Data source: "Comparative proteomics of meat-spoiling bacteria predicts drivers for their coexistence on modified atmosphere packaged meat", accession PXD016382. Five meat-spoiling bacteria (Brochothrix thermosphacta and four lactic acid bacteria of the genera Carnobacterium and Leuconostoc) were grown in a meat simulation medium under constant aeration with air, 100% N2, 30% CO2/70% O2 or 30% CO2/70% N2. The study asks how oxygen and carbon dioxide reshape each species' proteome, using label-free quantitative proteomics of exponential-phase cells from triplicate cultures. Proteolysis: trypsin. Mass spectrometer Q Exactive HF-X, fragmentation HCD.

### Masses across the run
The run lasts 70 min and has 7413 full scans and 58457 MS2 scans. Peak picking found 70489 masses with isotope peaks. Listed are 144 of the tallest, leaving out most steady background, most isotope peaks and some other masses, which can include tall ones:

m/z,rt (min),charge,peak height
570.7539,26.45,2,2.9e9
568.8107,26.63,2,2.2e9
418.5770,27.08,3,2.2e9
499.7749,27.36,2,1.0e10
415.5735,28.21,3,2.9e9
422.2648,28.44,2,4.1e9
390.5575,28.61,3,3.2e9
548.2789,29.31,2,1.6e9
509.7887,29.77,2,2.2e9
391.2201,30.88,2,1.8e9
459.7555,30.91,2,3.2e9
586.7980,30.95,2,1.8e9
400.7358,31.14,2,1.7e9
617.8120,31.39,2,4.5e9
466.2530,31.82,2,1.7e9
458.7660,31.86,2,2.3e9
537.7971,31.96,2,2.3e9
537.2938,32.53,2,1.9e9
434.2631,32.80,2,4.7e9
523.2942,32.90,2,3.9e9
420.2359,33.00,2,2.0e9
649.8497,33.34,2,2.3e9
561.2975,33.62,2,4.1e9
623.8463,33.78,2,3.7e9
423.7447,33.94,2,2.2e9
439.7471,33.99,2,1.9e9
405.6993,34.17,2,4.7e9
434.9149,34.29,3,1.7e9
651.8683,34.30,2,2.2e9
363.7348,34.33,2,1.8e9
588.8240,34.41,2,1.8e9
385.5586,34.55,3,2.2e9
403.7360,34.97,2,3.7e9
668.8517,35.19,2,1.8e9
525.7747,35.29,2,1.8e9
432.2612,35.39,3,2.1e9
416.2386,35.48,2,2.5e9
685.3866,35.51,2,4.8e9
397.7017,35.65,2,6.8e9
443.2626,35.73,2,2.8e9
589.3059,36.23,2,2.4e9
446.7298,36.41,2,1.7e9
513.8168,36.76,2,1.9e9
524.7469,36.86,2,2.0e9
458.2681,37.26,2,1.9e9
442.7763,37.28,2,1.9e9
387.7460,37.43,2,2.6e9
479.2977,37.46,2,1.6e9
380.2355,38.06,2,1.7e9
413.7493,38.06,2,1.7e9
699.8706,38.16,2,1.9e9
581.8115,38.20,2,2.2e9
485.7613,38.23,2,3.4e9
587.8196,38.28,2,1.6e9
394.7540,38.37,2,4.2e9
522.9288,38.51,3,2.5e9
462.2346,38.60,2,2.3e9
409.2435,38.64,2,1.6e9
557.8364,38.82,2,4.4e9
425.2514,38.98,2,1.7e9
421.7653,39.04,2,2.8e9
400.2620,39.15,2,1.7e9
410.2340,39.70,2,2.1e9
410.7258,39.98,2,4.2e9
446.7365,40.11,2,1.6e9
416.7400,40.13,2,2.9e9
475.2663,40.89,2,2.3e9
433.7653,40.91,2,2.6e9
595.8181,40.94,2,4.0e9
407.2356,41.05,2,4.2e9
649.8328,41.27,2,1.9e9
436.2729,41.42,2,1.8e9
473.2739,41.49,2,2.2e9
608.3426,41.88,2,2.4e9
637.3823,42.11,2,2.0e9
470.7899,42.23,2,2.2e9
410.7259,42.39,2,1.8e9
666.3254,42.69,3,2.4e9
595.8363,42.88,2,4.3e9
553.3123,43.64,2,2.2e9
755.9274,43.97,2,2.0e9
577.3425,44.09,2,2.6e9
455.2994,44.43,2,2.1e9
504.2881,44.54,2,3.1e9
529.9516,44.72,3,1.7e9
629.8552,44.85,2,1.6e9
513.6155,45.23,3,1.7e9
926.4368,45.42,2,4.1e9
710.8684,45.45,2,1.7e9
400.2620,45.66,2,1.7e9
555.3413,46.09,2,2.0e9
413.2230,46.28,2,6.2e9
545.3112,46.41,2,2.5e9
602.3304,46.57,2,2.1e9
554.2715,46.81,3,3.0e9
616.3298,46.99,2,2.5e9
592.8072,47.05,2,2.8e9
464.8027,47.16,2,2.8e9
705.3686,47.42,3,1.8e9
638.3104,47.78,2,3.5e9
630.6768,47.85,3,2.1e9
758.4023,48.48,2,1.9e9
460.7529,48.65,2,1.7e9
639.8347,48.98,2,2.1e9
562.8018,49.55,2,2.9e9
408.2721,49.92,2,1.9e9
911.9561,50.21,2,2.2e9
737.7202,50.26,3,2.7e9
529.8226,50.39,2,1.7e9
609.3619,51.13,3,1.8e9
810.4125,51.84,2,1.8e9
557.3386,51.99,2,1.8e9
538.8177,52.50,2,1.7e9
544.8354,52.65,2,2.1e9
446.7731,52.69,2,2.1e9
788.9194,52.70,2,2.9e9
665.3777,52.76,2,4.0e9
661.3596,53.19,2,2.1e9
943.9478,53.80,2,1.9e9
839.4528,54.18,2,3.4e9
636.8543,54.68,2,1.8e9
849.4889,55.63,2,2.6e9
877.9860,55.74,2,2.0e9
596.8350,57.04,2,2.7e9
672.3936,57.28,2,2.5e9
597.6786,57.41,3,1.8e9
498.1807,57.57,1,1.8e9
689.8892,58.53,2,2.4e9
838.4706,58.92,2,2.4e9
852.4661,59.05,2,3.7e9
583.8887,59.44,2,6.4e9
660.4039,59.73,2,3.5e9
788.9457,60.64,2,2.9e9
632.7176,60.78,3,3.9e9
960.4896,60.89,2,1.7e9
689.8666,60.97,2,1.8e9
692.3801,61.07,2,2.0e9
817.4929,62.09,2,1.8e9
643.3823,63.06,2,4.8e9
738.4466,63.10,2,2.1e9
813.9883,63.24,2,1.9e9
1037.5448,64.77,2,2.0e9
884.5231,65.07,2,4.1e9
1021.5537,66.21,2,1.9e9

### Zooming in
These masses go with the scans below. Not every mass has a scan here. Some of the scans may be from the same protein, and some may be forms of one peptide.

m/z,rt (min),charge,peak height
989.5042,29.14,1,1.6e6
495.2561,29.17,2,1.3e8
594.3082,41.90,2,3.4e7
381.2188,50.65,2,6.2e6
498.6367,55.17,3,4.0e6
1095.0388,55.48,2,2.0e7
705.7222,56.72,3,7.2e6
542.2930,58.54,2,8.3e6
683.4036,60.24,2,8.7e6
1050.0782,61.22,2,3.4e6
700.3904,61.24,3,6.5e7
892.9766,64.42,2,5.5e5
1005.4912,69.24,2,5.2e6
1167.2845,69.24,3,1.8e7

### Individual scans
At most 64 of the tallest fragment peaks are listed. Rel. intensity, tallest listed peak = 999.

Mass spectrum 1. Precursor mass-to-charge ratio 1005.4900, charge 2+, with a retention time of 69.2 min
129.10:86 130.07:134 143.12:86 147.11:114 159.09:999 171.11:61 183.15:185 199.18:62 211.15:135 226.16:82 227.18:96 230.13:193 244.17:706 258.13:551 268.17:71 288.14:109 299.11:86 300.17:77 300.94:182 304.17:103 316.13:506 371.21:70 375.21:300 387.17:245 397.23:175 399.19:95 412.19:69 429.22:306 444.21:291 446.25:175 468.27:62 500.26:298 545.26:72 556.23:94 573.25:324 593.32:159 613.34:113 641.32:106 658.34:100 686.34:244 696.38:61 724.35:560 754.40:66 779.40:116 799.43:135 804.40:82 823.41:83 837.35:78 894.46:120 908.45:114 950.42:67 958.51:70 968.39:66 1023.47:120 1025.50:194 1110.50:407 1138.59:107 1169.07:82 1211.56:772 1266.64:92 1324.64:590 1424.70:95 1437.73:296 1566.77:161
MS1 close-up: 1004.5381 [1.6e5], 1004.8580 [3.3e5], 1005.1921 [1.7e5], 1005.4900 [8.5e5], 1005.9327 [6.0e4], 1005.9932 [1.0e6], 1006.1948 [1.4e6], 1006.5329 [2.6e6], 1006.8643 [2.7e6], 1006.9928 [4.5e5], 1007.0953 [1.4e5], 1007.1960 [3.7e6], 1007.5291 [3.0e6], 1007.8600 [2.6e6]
Matches:
#1 WAWELLTSDEWFAMPK 0.99
Peak labels: 159.09 = W immonium | 1211.56 = y10+ | 244.17 = y2+ | 1324.64 = y11+ | 258.13 = b2+ | 316.13 = int. WE | 1110.50 = y9+ | 573.25 = b4+ | 429.22 = y4-NH3+ | 375.21 = y3+ | 500.26 = int. AWEL | 1437.73 = y12+ | 444.21 = b3+ | 387.17 = int. AWE | 686.34 = b5+ | 230.13 = a2+ | 446.25 = y4+ | 1566.77 = y13+ | 593.32 = y5+ | 799.43 = b6+ | 1023.47 = y8+ | 779.40 = y6+ | 908.45 = y7+ | 147.11 = y1+ | 288.14 = int. WE-CO | 658.34 = a5+ | 227.18 = int. LL | 129.10 = y1-H2O+ | 226.16 = y2-H2O+ | 545.26 = a4+ | 199.18 = int. LL-CO

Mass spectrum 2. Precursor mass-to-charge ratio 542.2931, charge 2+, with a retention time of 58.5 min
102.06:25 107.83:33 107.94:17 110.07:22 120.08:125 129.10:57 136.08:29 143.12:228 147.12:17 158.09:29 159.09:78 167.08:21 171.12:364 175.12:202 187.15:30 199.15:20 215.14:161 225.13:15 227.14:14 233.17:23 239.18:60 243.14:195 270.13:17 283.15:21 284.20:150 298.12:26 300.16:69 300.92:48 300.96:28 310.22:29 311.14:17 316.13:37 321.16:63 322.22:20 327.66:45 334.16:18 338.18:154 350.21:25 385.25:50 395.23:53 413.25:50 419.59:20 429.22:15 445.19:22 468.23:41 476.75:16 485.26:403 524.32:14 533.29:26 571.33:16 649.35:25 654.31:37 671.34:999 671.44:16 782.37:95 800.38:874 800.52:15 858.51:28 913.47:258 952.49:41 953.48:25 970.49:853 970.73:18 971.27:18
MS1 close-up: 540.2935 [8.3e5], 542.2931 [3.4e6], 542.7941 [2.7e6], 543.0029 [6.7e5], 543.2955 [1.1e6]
Matches:
#1 LGLEWFYR 0.99
Peak labels: 671.34 = y4+ | 800.38 = y5+ | 970.49 = y7+ | 485.26 = y3+ | 171.12 = b2+ | 913.47 = y6+ | 143.12 = a2+ | 175.12 = y1+ | 243.14 = int. LE | 215.14 = int. LE-CO | 284.20 = b3+ | 120.08 = F immonium | 782.37 = y5-H2O+ | 159.09 = W immonium | 300.16 = int. GLE | 321.16 = y2-NH3+ | 395.23 = b4-H2O+ | 385.25 = a4+ | 413.25 = b4+ | 327.66 = y4-NH3++ | 952.49 = y7-H2O+ | 468.23 = y3-NH3+ | 654.31 = y4-NH3+ | 316.13 = int. EW | 158.09 = y1-NH3+ | 136.08 = Y immonium | 533.29 = precursor-H2O++ | 298.12 = int. EW-H2O | 102.06 = E immonium | 283.15 = int. FY-CO | 334.16 = int. WF | 311.14 = int. FY | 476.75 = y7-H2O++ | 429.22 = int. LEW | 225.13 = int. LE-H2O

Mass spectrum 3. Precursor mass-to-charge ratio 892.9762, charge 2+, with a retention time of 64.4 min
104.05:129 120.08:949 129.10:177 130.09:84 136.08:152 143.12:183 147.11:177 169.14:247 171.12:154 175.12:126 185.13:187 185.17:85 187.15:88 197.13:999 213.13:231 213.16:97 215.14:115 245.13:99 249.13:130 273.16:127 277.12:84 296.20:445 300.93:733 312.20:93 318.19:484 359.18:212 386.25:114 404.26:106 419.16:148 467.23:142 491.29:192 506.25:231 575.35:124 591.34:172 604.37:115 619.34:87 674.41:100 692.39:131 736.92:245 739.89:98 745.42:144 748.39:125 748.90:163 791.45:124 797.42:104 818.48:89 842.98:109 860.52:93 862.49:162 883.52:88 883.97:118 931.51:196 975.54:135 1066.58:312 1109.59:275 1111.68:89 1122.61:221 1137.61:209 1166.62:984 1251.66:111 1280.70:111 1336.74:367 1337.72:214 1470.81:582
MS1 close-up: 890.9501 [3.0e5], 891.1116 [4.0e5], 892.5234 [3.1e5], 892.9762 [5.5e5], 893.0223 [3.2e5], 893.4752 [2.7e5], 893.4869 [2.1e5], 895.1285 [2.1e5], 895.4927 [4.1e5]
Matches:
#1 GLFMGIGGSFDVLSGTVK 0.99
Peak labels: 1166.62 = y12+ | 120.08 = F immonium | 318.19 = b3+ | 1336.74 = y14+ | 1109.59 = y11+ | 506.25 = b5+ | 359.18 = int. MGIG | 491.29 = y5+ | 143.12 = a2+ | 147.11 = y1+ | 129.10 = y1-H2O+ | 591.34 = a6+ | 171.12 = b2+ | 104.05 = M immonium | 883.97 = precursor-H2O++ | 604.37 = y6+ | 404.26 = y4+ | 818.48 = y8+ | 619.34 = b6+ | 130.09 = y1-NH3+

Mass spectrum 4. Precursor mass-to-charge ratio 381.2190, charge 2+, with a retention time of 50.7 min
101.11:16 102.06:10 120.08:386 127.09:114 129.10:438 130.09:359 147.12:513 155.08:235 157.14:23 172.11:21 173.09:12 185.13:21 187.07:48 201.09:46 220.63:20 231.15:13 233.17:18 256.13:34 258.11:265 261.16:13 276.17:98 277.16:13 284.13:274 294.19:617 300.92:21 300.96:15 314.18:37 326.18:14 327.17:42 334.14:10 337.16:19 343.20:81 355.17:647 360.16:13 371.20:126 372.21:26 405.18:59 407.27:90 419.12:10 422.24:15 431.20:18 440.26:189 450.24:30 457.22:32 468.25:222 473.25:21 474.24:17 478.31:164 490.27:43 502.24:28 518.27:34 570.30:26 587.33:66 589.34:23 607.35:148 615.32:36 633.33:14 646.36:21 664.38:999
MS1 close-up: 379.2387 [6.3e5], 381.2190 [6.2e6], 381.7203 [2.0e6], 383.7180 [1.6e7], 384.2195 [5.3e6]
Matches:
#1 PGEAIFK 0.99
Peak labels: 664.38 = y6+ | 355.17 = b4+ | 294.19 = y2+ | 147.12 = y1+ | 129.10 = y1-H2O+ | 120.08 = F immonium | 130.09 = y1-NH3+ | 284.13 = b3+ | 258.11 = int. GEA | 155.08 = b2+ | 468.25 = b5+ | 440.26 = a5+ | 478.31 = y4+ | 607.35 = y5+ | 371.20 = int. GEAI | 127.09 = a2+ | 276.17 = y2-H2O+ | 407.27 = y3+ | 587.33 = a6+ | 187.07 = int. GE | 201.09 = int. EA | 327.17 = a4+ | 314.18 = int. EAI | 615.32 = b6+ | 256.13 = a3+ | 450.24 = b5-H2O+ | 589.34 = y5-H2O+ | 157.14 = int. AI-CO | 646.36 = y6-H2O+ | 185.13 = int. AI | 337.16 = b4-H2O+ | 233.17 = int. IF-CO | 101.11 = K immonium | 277.16 = y2-NH3+ | 261.16 = int. IF | 173.09 = int. EA-CO | 102.06 = E immonium

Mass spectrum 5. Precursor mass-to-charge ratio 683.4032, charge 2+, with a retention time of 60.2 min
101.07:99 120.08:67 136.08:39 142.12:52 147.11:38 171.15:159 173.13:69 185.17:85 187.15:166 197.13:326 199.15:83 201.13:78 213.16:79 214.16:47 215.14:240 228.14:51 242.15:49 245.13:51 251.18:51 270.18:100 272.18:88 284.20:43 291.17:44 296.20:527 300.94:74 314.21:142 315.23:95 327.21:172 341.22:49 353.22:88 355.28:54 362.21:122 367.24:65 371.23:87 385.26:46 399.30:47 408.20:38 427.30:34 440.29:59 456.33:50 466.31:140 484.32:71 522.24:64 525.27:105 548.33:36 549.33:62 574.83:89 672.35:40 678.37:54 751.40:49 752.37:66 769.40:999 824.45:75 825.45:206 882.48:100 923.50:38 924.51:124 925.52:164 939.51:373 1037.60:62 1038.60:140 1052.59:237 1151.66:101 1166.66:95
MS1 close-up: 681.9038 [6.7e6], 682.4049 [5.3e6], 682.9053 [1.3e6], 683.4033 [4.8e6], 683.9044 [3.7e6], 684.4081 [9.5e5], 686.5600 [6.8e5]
Matches:
#1 ITVLGIPFYNTK 0.99
Peak labels: 769.40 = y6+ | 296.20 = b3-H2O+ | 939.51 = y8+ | 197.13 = b2-H2O+ | 215.14 = b2+ | 1052.59 = y9+ | 187.15 = a2+ | 314.21 = b3+ | 466.31 = b5-H2O+ | 362.21 = y3+ | 525.27 = y4+ | 1151.66 = y10+ | 270.18 = int. VLG | 882.48 = y7+ | 371.23 = int. TVLG | 185.17 = int. VL-CO | 213.16 = int. VL | 201.13 = int. TV | 484.32 = b5+ | 173.13 = int. TV-CO | 120.08 = F immonium | 752.37 = y6-NH3+ | 522.24 = int. PFYN | 245.13 = int. PF | 456.33 = a5+ | 399.30 = a4+ | 284.20 = int. LGI | 672.35 = y5+ | 136.08 = Y immonium | 147.11 = y1+ | 408.20 = int. PFY | 427.30 = b4+
Likely also present: VVQLVFEYLPR (2+, m/z 681.90): 199.15 = b2+ | 272.18 = y2+ | 327.21 = b3+ | 440.29 = b4+ | 548.33 = y4+ | 824.45 = y6+

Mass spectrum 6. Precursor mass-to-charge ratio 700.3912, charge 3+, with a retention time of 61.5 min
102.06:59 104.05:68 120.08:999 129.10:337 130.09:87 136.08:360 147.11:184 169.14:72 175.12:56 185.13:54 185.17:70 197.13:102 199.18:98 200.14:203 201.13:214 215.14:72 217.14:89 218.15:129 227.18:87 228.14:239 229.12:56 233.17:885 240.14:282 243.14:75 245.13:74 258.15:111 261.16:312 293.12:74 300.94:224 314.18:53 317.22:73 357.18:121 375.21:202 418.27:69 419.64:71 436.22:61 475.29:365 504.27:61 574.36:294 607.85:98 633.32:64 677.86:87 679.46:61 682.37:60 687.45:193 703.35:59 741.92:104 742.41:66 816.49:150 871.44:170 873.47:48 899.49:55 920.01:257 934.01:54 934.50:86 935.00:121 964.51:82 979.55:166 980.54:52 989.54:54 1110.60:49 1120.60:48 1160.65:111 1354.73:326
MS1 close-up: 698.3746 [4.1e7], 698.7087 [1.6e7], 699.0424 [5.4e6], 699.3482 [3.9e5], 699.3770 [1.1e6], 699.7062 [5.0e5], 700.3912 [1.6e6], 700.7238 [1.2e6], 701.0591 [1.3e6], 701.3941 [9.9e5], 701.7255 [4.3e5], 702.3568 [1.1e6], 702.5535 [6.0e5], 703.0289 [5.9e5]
Matches:
#1 FLNIEKPFMYELVGTVAK 0.99
Peak labels: 120.08 = F immonium | 233.17 = a2+ | 475.29 = y5+ | 136.08 = Y immonium | 129.10 = y1-H2O+ | 1354.73 = y12+ | 261.16 = b2+ | 574.36 = y6+ | 240.14 = int. EK-H2O | 920.01 = y16++ | 228.14 = int. LN | 201.13 = y2-NH3+ | 200.14 = y2-H2O+ | 375.21 = b3+ | 687.45 = y7+ | 147.11 = y1+ | 979.55 = y9+ | 816.49 = y8+ | 218.15 = y2+ | 357.18 = int. NIE | 258.15 = int. EK | 741.92 = y13++ | 130.09 = y1-NH3+ | 677.86 = y12++ | 243.14 = int. IE | 293.12 = int. YE | 245.13 = int. PF | 317.22 = y3+ | 215.14 = int. IE-CO | 418.27 = y4+ | 104.05 = M immonium | 504.27 = int. KPFM | 102.06 = E immonium | 989.54 = b8+ | 1110.60 = y10+ | 1120.60 = b9+

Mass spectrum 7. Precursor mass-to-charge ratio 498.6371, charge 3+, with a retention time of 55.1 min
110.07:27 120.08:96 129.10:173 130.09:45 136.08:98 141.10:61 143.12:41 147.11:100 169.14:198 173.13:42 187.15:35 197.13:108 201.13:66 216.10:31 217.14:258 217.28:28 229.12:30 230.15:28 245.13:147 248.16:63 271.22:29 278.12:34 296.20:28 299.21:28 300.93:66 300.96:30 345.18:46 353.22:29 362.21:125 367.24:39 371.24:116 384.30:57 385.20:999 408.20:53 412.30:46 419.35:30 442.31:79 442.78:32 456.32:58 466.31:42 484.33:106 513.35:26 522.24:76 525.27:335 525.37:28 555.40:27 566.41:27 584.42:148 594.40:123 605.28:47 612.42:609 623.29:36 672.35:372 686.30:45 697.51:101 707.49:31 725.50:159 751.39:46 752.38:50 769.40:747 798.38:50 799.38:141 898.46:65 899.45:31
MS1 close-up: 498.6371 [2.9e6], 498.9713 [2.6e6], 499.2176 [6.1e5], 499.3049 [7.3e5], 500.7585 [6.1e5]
Compared with scan 5, the neutral mass is about 128.10 Da heavier. The peaks in common include that scan's y1+, y3+, y4+, y5+ and y6+. Shifted by that mass: that scan's b3+ to 442.31 (b4+ here), b4+ to 555.40 (b5+ here), b5+ to 612.42 (b6+ here).
Matches:
#1 KITVLGIPFYNTK 0.99
Peak labels: 385.20 = y6++ | 769.40 = y6+ | 612.42 = b6+ | 672.35 = y5+ | 525.27 = y4+ | 217.14 = int. PF-CO | 129.10 = y1-H2O+ | 725.50 = b7+ | 584.42 = a6+ | 245.13 = int. PF | 362.21 = y3+ | 594.40 = b6-H2O+ | 371.24 = int. TVLG | 697.51 = a7+ | 147.11 = y1+ | 136.08 = Y immonium | 120.08 = F immonium | 442.31 = b4+ | 522.24 = int. PFYN | 201.13 = int. TV | 248.16 = y2+ | 408.20 = int. PFY | 752.38 = y6-NH3+ | 345.18 = y3-NH3+ | 751.39 = y6-H2O+ | 130.09 = y1-NH3+ | 173.13 = int. TV-CO | 623.29 = int. PFYNT | 278.12 = int. YN | 707.49 = b7-H2O+ | 216.10 = int. NT | 230.15 = y2-H2O+ | 555.40 = b5+

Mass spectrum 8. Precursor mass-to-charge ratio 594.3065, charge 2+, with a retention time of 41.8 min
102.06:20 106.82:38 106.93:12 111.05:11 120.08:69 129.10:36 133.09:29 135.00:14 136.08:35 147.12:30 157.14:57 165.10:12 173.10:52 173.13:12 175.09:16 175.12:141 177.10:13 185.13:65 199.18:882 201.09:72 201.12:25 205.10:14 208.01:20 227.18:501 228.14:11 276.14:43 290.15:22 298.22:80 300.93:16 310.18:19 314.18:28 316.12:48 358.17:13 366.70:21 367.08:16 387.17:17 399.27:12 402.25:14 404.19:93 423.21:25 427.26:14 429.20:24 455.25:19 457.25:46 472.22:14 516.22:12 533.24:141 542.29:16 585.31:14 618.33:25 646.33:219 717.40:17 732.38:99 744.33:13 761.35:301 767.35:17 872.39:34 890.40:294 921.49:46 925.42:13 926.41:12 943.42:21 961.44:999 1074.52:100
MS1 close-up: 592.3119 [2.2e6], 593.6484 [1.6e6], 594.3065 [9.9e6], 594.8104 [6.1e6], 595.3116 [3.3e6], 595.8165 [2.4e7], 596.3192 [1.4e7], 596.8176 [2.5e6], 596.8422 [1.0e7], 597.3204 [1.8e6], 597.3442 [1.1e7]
Matches:
#1 LLAEDLENDR 0.99
Peak labels: 961.44 = y8+ | 199.18 = a2+ | 227.18 = b2+ | 761.35 = y6+ | 890.40 = y7+ | 646.33 = y5+ | 533.24 = y4+ | 175.12 = y1+ | 1074.52 = y9+ | 404.19 = y3+ | 298.22 = b3+ | 201.09 = int. AE | 185.13 = int. LA | 157.14 = int. LA-CO | 173.10 = int. AE-CO | 316.12 = int. AED | 872.39 = y7-H2O+ | 314.18 = int. LAE | 429.20 = int. LAED | 290.15 = y2+ | 943.42 = y8-H2O+ | 102.06 = E immonium | 387.17 = y3-NH3+ | 542.29 = b5+ | 427.26 = b4+ | 472.22 = y8-H2O++ | 744.33 = y6-NH3+ | 358.17 = int. EDL | 516.22 = y4-NH3+ | 399.27 = a4+

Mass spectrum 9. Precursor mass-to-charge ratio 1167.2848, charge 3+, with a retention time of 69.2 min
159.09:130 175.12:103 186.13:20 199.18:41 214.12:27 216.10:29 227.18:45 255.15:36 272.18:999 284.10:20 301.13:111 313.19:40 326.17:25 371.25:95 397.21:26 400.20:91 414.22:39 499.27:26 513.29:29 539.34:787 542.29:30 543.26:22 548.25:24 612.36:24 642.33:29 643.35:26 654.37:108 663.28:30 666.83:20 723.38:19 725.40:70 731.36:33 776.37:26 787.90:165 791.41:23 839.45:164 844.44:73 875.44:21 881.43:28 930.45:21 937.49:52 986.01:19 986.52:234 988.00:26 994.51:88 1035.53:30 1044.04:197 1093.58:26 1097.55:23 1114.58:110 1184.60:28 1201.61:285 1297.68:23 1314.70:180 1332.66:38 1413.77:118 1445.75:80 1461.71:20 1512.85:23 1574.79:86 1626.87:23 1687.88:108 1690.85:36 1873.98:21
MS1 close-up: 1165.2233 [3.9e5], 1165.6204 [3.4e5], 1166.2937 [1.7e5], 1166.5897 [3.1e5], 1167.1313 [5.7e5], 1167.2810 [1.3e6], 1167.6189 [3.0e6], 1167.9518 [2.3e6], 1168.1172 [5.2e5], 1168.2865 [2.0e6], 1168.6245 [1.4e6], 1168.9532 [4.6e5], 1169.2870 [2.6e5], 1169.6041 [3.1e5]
Against scan 8, this peptide measures about 2312.23 Da heavier. The peaks in common include that scan's b2+, b5+ and y1+.
Matches:
#1 LLAEDLENDRYIEIWNVVLSQFNADPAVPR 0.99
Peak labels: 272.18 = y2+ | 539.34 = y5+ | 1201.61 = y11+ | 986.52 = y9+ | 1044.04 = b17++ | 1314.70 = y12+ | 787.90 = b13++ | 839.45 = y8+ | 159.09 = W immonium | 1413.77 = y13+ | 301.13 = int. WN | 1114.58 = y10+ | 1687.88 = b14+ | 654.37 = y6+ | 175.12 = y1+ | 371.25 = y3+ | 400.20 = int. WNV | 994.51 = b16++ | 1574.79 = b13+ | 1445.75 = b12+ | 844.44 = b14++ | 725.40 = y7+ | 937.49 = b15++ | 227.18 = b2+ | 199.18 = a2+ | 313.19 = int. NVV | 414.22 = int. IWN | 1332.66 = b11+ | 255.15 = y2-NH3+ | 542.29 = b5+ | 1035.53 = b17-NH3++ | 513.29 = int. IWNV | 216.10 = int. SQ | 1184.60 = y11-NH3+ | 881.43 = b8-NH3+ | 214.12 = int. NV | 499.27 = int. WNVV | 1093.58 = b18++ | 1097.55 = y10-NH3+ | 1512.85 = y14+ | 1297.68 = y12-NH3+ | 1626.87 = y15+ | 543.26 = int. EIWN | 666.83 = b11++ | 186.13 = y3++ | 723.38 = b12++

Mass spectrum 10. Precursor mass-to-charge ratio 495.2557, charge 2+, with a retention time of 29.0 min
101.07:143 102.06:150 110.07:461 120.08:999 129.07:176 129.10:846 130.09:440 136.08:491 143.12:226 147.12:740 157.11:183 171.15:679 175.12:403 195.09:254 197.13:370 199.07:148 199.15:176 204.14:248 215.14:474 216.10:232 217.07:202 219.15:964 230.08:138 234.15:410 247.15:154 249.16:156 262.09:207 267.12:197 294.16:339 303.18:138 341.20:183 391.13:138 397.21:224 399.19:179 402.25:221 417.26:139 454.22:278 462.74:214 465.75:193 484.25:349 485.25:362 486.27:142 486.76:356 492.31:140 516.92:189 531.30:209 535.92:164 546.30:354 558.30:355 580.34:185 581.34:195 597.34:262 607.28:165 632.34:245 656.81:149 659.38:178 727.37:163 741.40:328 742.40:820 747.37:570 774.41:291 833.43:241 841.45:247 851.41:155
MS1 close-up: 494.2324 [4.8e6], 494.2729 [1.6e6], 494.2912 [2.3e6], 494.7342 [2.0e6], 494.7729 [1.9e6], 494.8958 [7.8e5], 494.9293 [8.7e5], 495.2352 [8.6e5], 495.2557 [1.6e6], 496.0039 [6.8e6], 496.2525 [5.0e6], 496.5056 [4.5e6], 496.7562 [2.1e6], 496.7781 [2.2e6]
Matches:
#1 TNDIENVGK 0.90
Peak labels: 129.10 = y1-H2O+ | 147.12 = y1+ | 130.09 = y1-NH3+ | 546.30 = y5+ | 774.41 = y7+ | 204.14 = y2+ | 216.10 = b2+ | 659.38 = y6+ | 102.06 = E immonium | 199.07 = b2-NH3+

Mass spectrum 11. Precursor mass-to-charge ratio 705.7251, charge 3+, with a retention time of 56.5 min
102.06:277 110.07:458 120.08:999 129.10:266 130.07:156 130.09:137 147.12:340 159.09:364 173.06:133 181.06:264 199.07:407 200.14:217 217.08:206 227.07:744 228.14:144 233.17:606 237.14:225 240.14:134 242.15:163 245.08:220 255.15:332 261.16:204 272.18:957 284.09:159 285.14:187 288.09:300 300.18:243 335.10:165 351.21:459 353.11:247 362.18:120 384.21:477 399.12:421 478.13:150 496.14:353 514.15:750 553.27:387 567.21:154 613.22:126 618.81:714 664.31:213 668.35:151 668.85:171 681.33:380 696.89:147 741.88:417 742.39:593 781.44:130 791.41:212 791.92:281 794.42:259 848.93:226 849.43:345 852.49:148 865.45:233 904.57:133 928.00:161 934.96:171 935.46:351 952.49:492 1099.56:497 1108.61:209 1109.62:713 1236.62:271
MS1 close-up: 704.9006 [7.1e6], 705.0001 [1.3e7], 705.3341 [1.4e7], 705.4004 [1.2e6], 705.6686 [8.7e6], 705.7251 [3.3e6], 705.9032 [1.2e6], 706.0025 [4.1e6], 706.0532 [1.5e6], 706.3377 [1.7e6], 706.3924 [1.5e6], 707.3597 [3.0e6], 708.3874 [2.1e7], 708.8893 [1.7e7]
Against scan 6, the neutral mass is about 16.00 Da heavier. Recurring here: that scan's b2+ and y1+. Moved by the same mass, divided by the ion's charge: that scan's y16++ to 928.00.
Matches:
#1 FLNIEKPFM(ox)YELVGTVAK 0.60
#2 something unlisted 0.40
Peak labels: 120.08 = F immonium | 233.17 = a2+ | 849.43 = b14++ | 147.12 = y1+ | 261.16 = b2+ | 928.00 = y16++ | 130.09 = y1-NH3+

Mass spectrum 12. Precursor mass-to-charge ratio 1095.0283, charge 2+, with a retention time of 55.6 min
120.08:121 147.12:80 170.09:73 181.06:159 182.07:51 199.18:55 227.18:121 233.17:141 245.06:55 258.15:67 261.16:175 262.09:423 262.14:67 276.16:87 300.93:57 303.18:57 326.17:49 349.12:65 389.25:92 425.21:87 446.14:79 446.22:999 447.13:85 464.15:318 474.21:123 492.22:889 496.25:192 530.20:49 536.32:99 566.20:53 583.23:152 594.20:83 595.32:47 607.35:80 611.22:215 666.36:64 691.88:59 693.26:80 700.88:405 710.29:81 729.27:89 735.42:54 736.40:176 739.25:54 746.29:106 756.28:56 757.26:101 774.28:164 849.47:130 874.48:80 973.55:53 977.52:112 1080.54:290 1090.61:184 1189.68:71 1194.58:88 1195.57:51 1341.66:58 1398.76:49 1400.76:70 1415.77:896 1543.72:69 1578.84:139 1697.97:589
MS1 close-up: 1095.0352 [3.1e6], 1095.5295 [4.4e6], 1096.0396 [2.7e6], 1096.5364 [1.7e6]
Matches:
#1 NM(ox)SDFYPEVLQNQAFIEK 0.99
Peak labels: 1415.77 = y12+ | 262.09 = b2+ | 464.15 = b4+ | 611.22 = b5+ | 1090.61 = y9+ | 774.28 = b6+ | 583.23 = a5+ | 1578.84 = y13+ | 849.47 = y7+ | 120.08 = F immonium | 977.52 = y8+ | 746.29 = a6+ | 757.26 = b6-NH3+ | 536.32 = y4+ | 389.25 = y3+ | 276.16 = y2+ | 447.13 = b4-NH3+ | 594.20 = b5-NH3+ | 710.29 = b6-CH4SO+ | 147.12 = y1+ | 607.35 = y5+ | 446.14 = b4-H2O+ | 1189.68 = y10+ | 258.15 = y2-H2O+ | 349.12 = b3+ | 756.28 = b6-H2O+ | 245.06 = b2-NH3+ | 735.42 = y6+ | 326.17 = int. PEV | 1398.76 = y12-NH3+

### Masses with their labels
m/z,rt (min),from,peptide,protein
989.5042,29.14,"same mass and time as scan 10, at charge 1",TNDIENVGK,alaS
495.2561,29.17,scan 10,TNDIENVGK,alaS
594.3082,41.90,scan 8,LLAEDLENDR,alaS
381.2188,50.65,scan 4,PGEAIFK,alaS
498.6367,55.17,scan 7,KITVLGIPFYNTK,Glycosyltransferase (A0A291BY00)
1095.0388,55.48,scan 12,NM(ox)SDFYPEVLQNQAFIEK,alaS
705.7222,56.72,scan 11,FLNIEKPFM(ox)YELVGTVAK (uncertain),"alaS, if the peptide is right"
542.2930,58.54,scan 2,LGLEWFYR,Glycosyltransferase (A0A291BY00)
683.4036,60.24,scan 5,ITVLGIPFYNTK,Glycosyltransferase (A0A291BY00)
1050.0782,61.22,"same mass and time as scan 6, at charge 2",FLNIEKPFMYELVGTVAK,alaS
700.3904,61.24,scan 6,FLNIEKPFMYELVGTVAK,alaS
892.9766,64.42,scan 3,GLFMGIGGSFDVLSGTVK,Glycosyltransferase (A0A291BY00)
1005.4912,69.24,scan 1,WAWELLTSDEWFAMPK,alaS
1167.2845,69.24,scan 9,LLAEDLENDRYIEIWNVVLSQFNADPAVPR,alaS

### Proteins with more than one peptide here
- Scans 1, 4, 6, 8, 9, 10 and 12: 7 peptides of Alanine--tRNA ligase (alaS, A0A1D2KAI1). These scans cover residues 72-80, 107-122, 188-217, 321-356 and 392-398 of its 881 residues. Scan 11 may belong here too.
- Scans 2, 3, 5 and 7: 4 peptides of Glycosyltransferase (CNY62_06940, A0A291BY00). These scans cover residues 4-16, 183-200 and 209-216 of its 243 residues.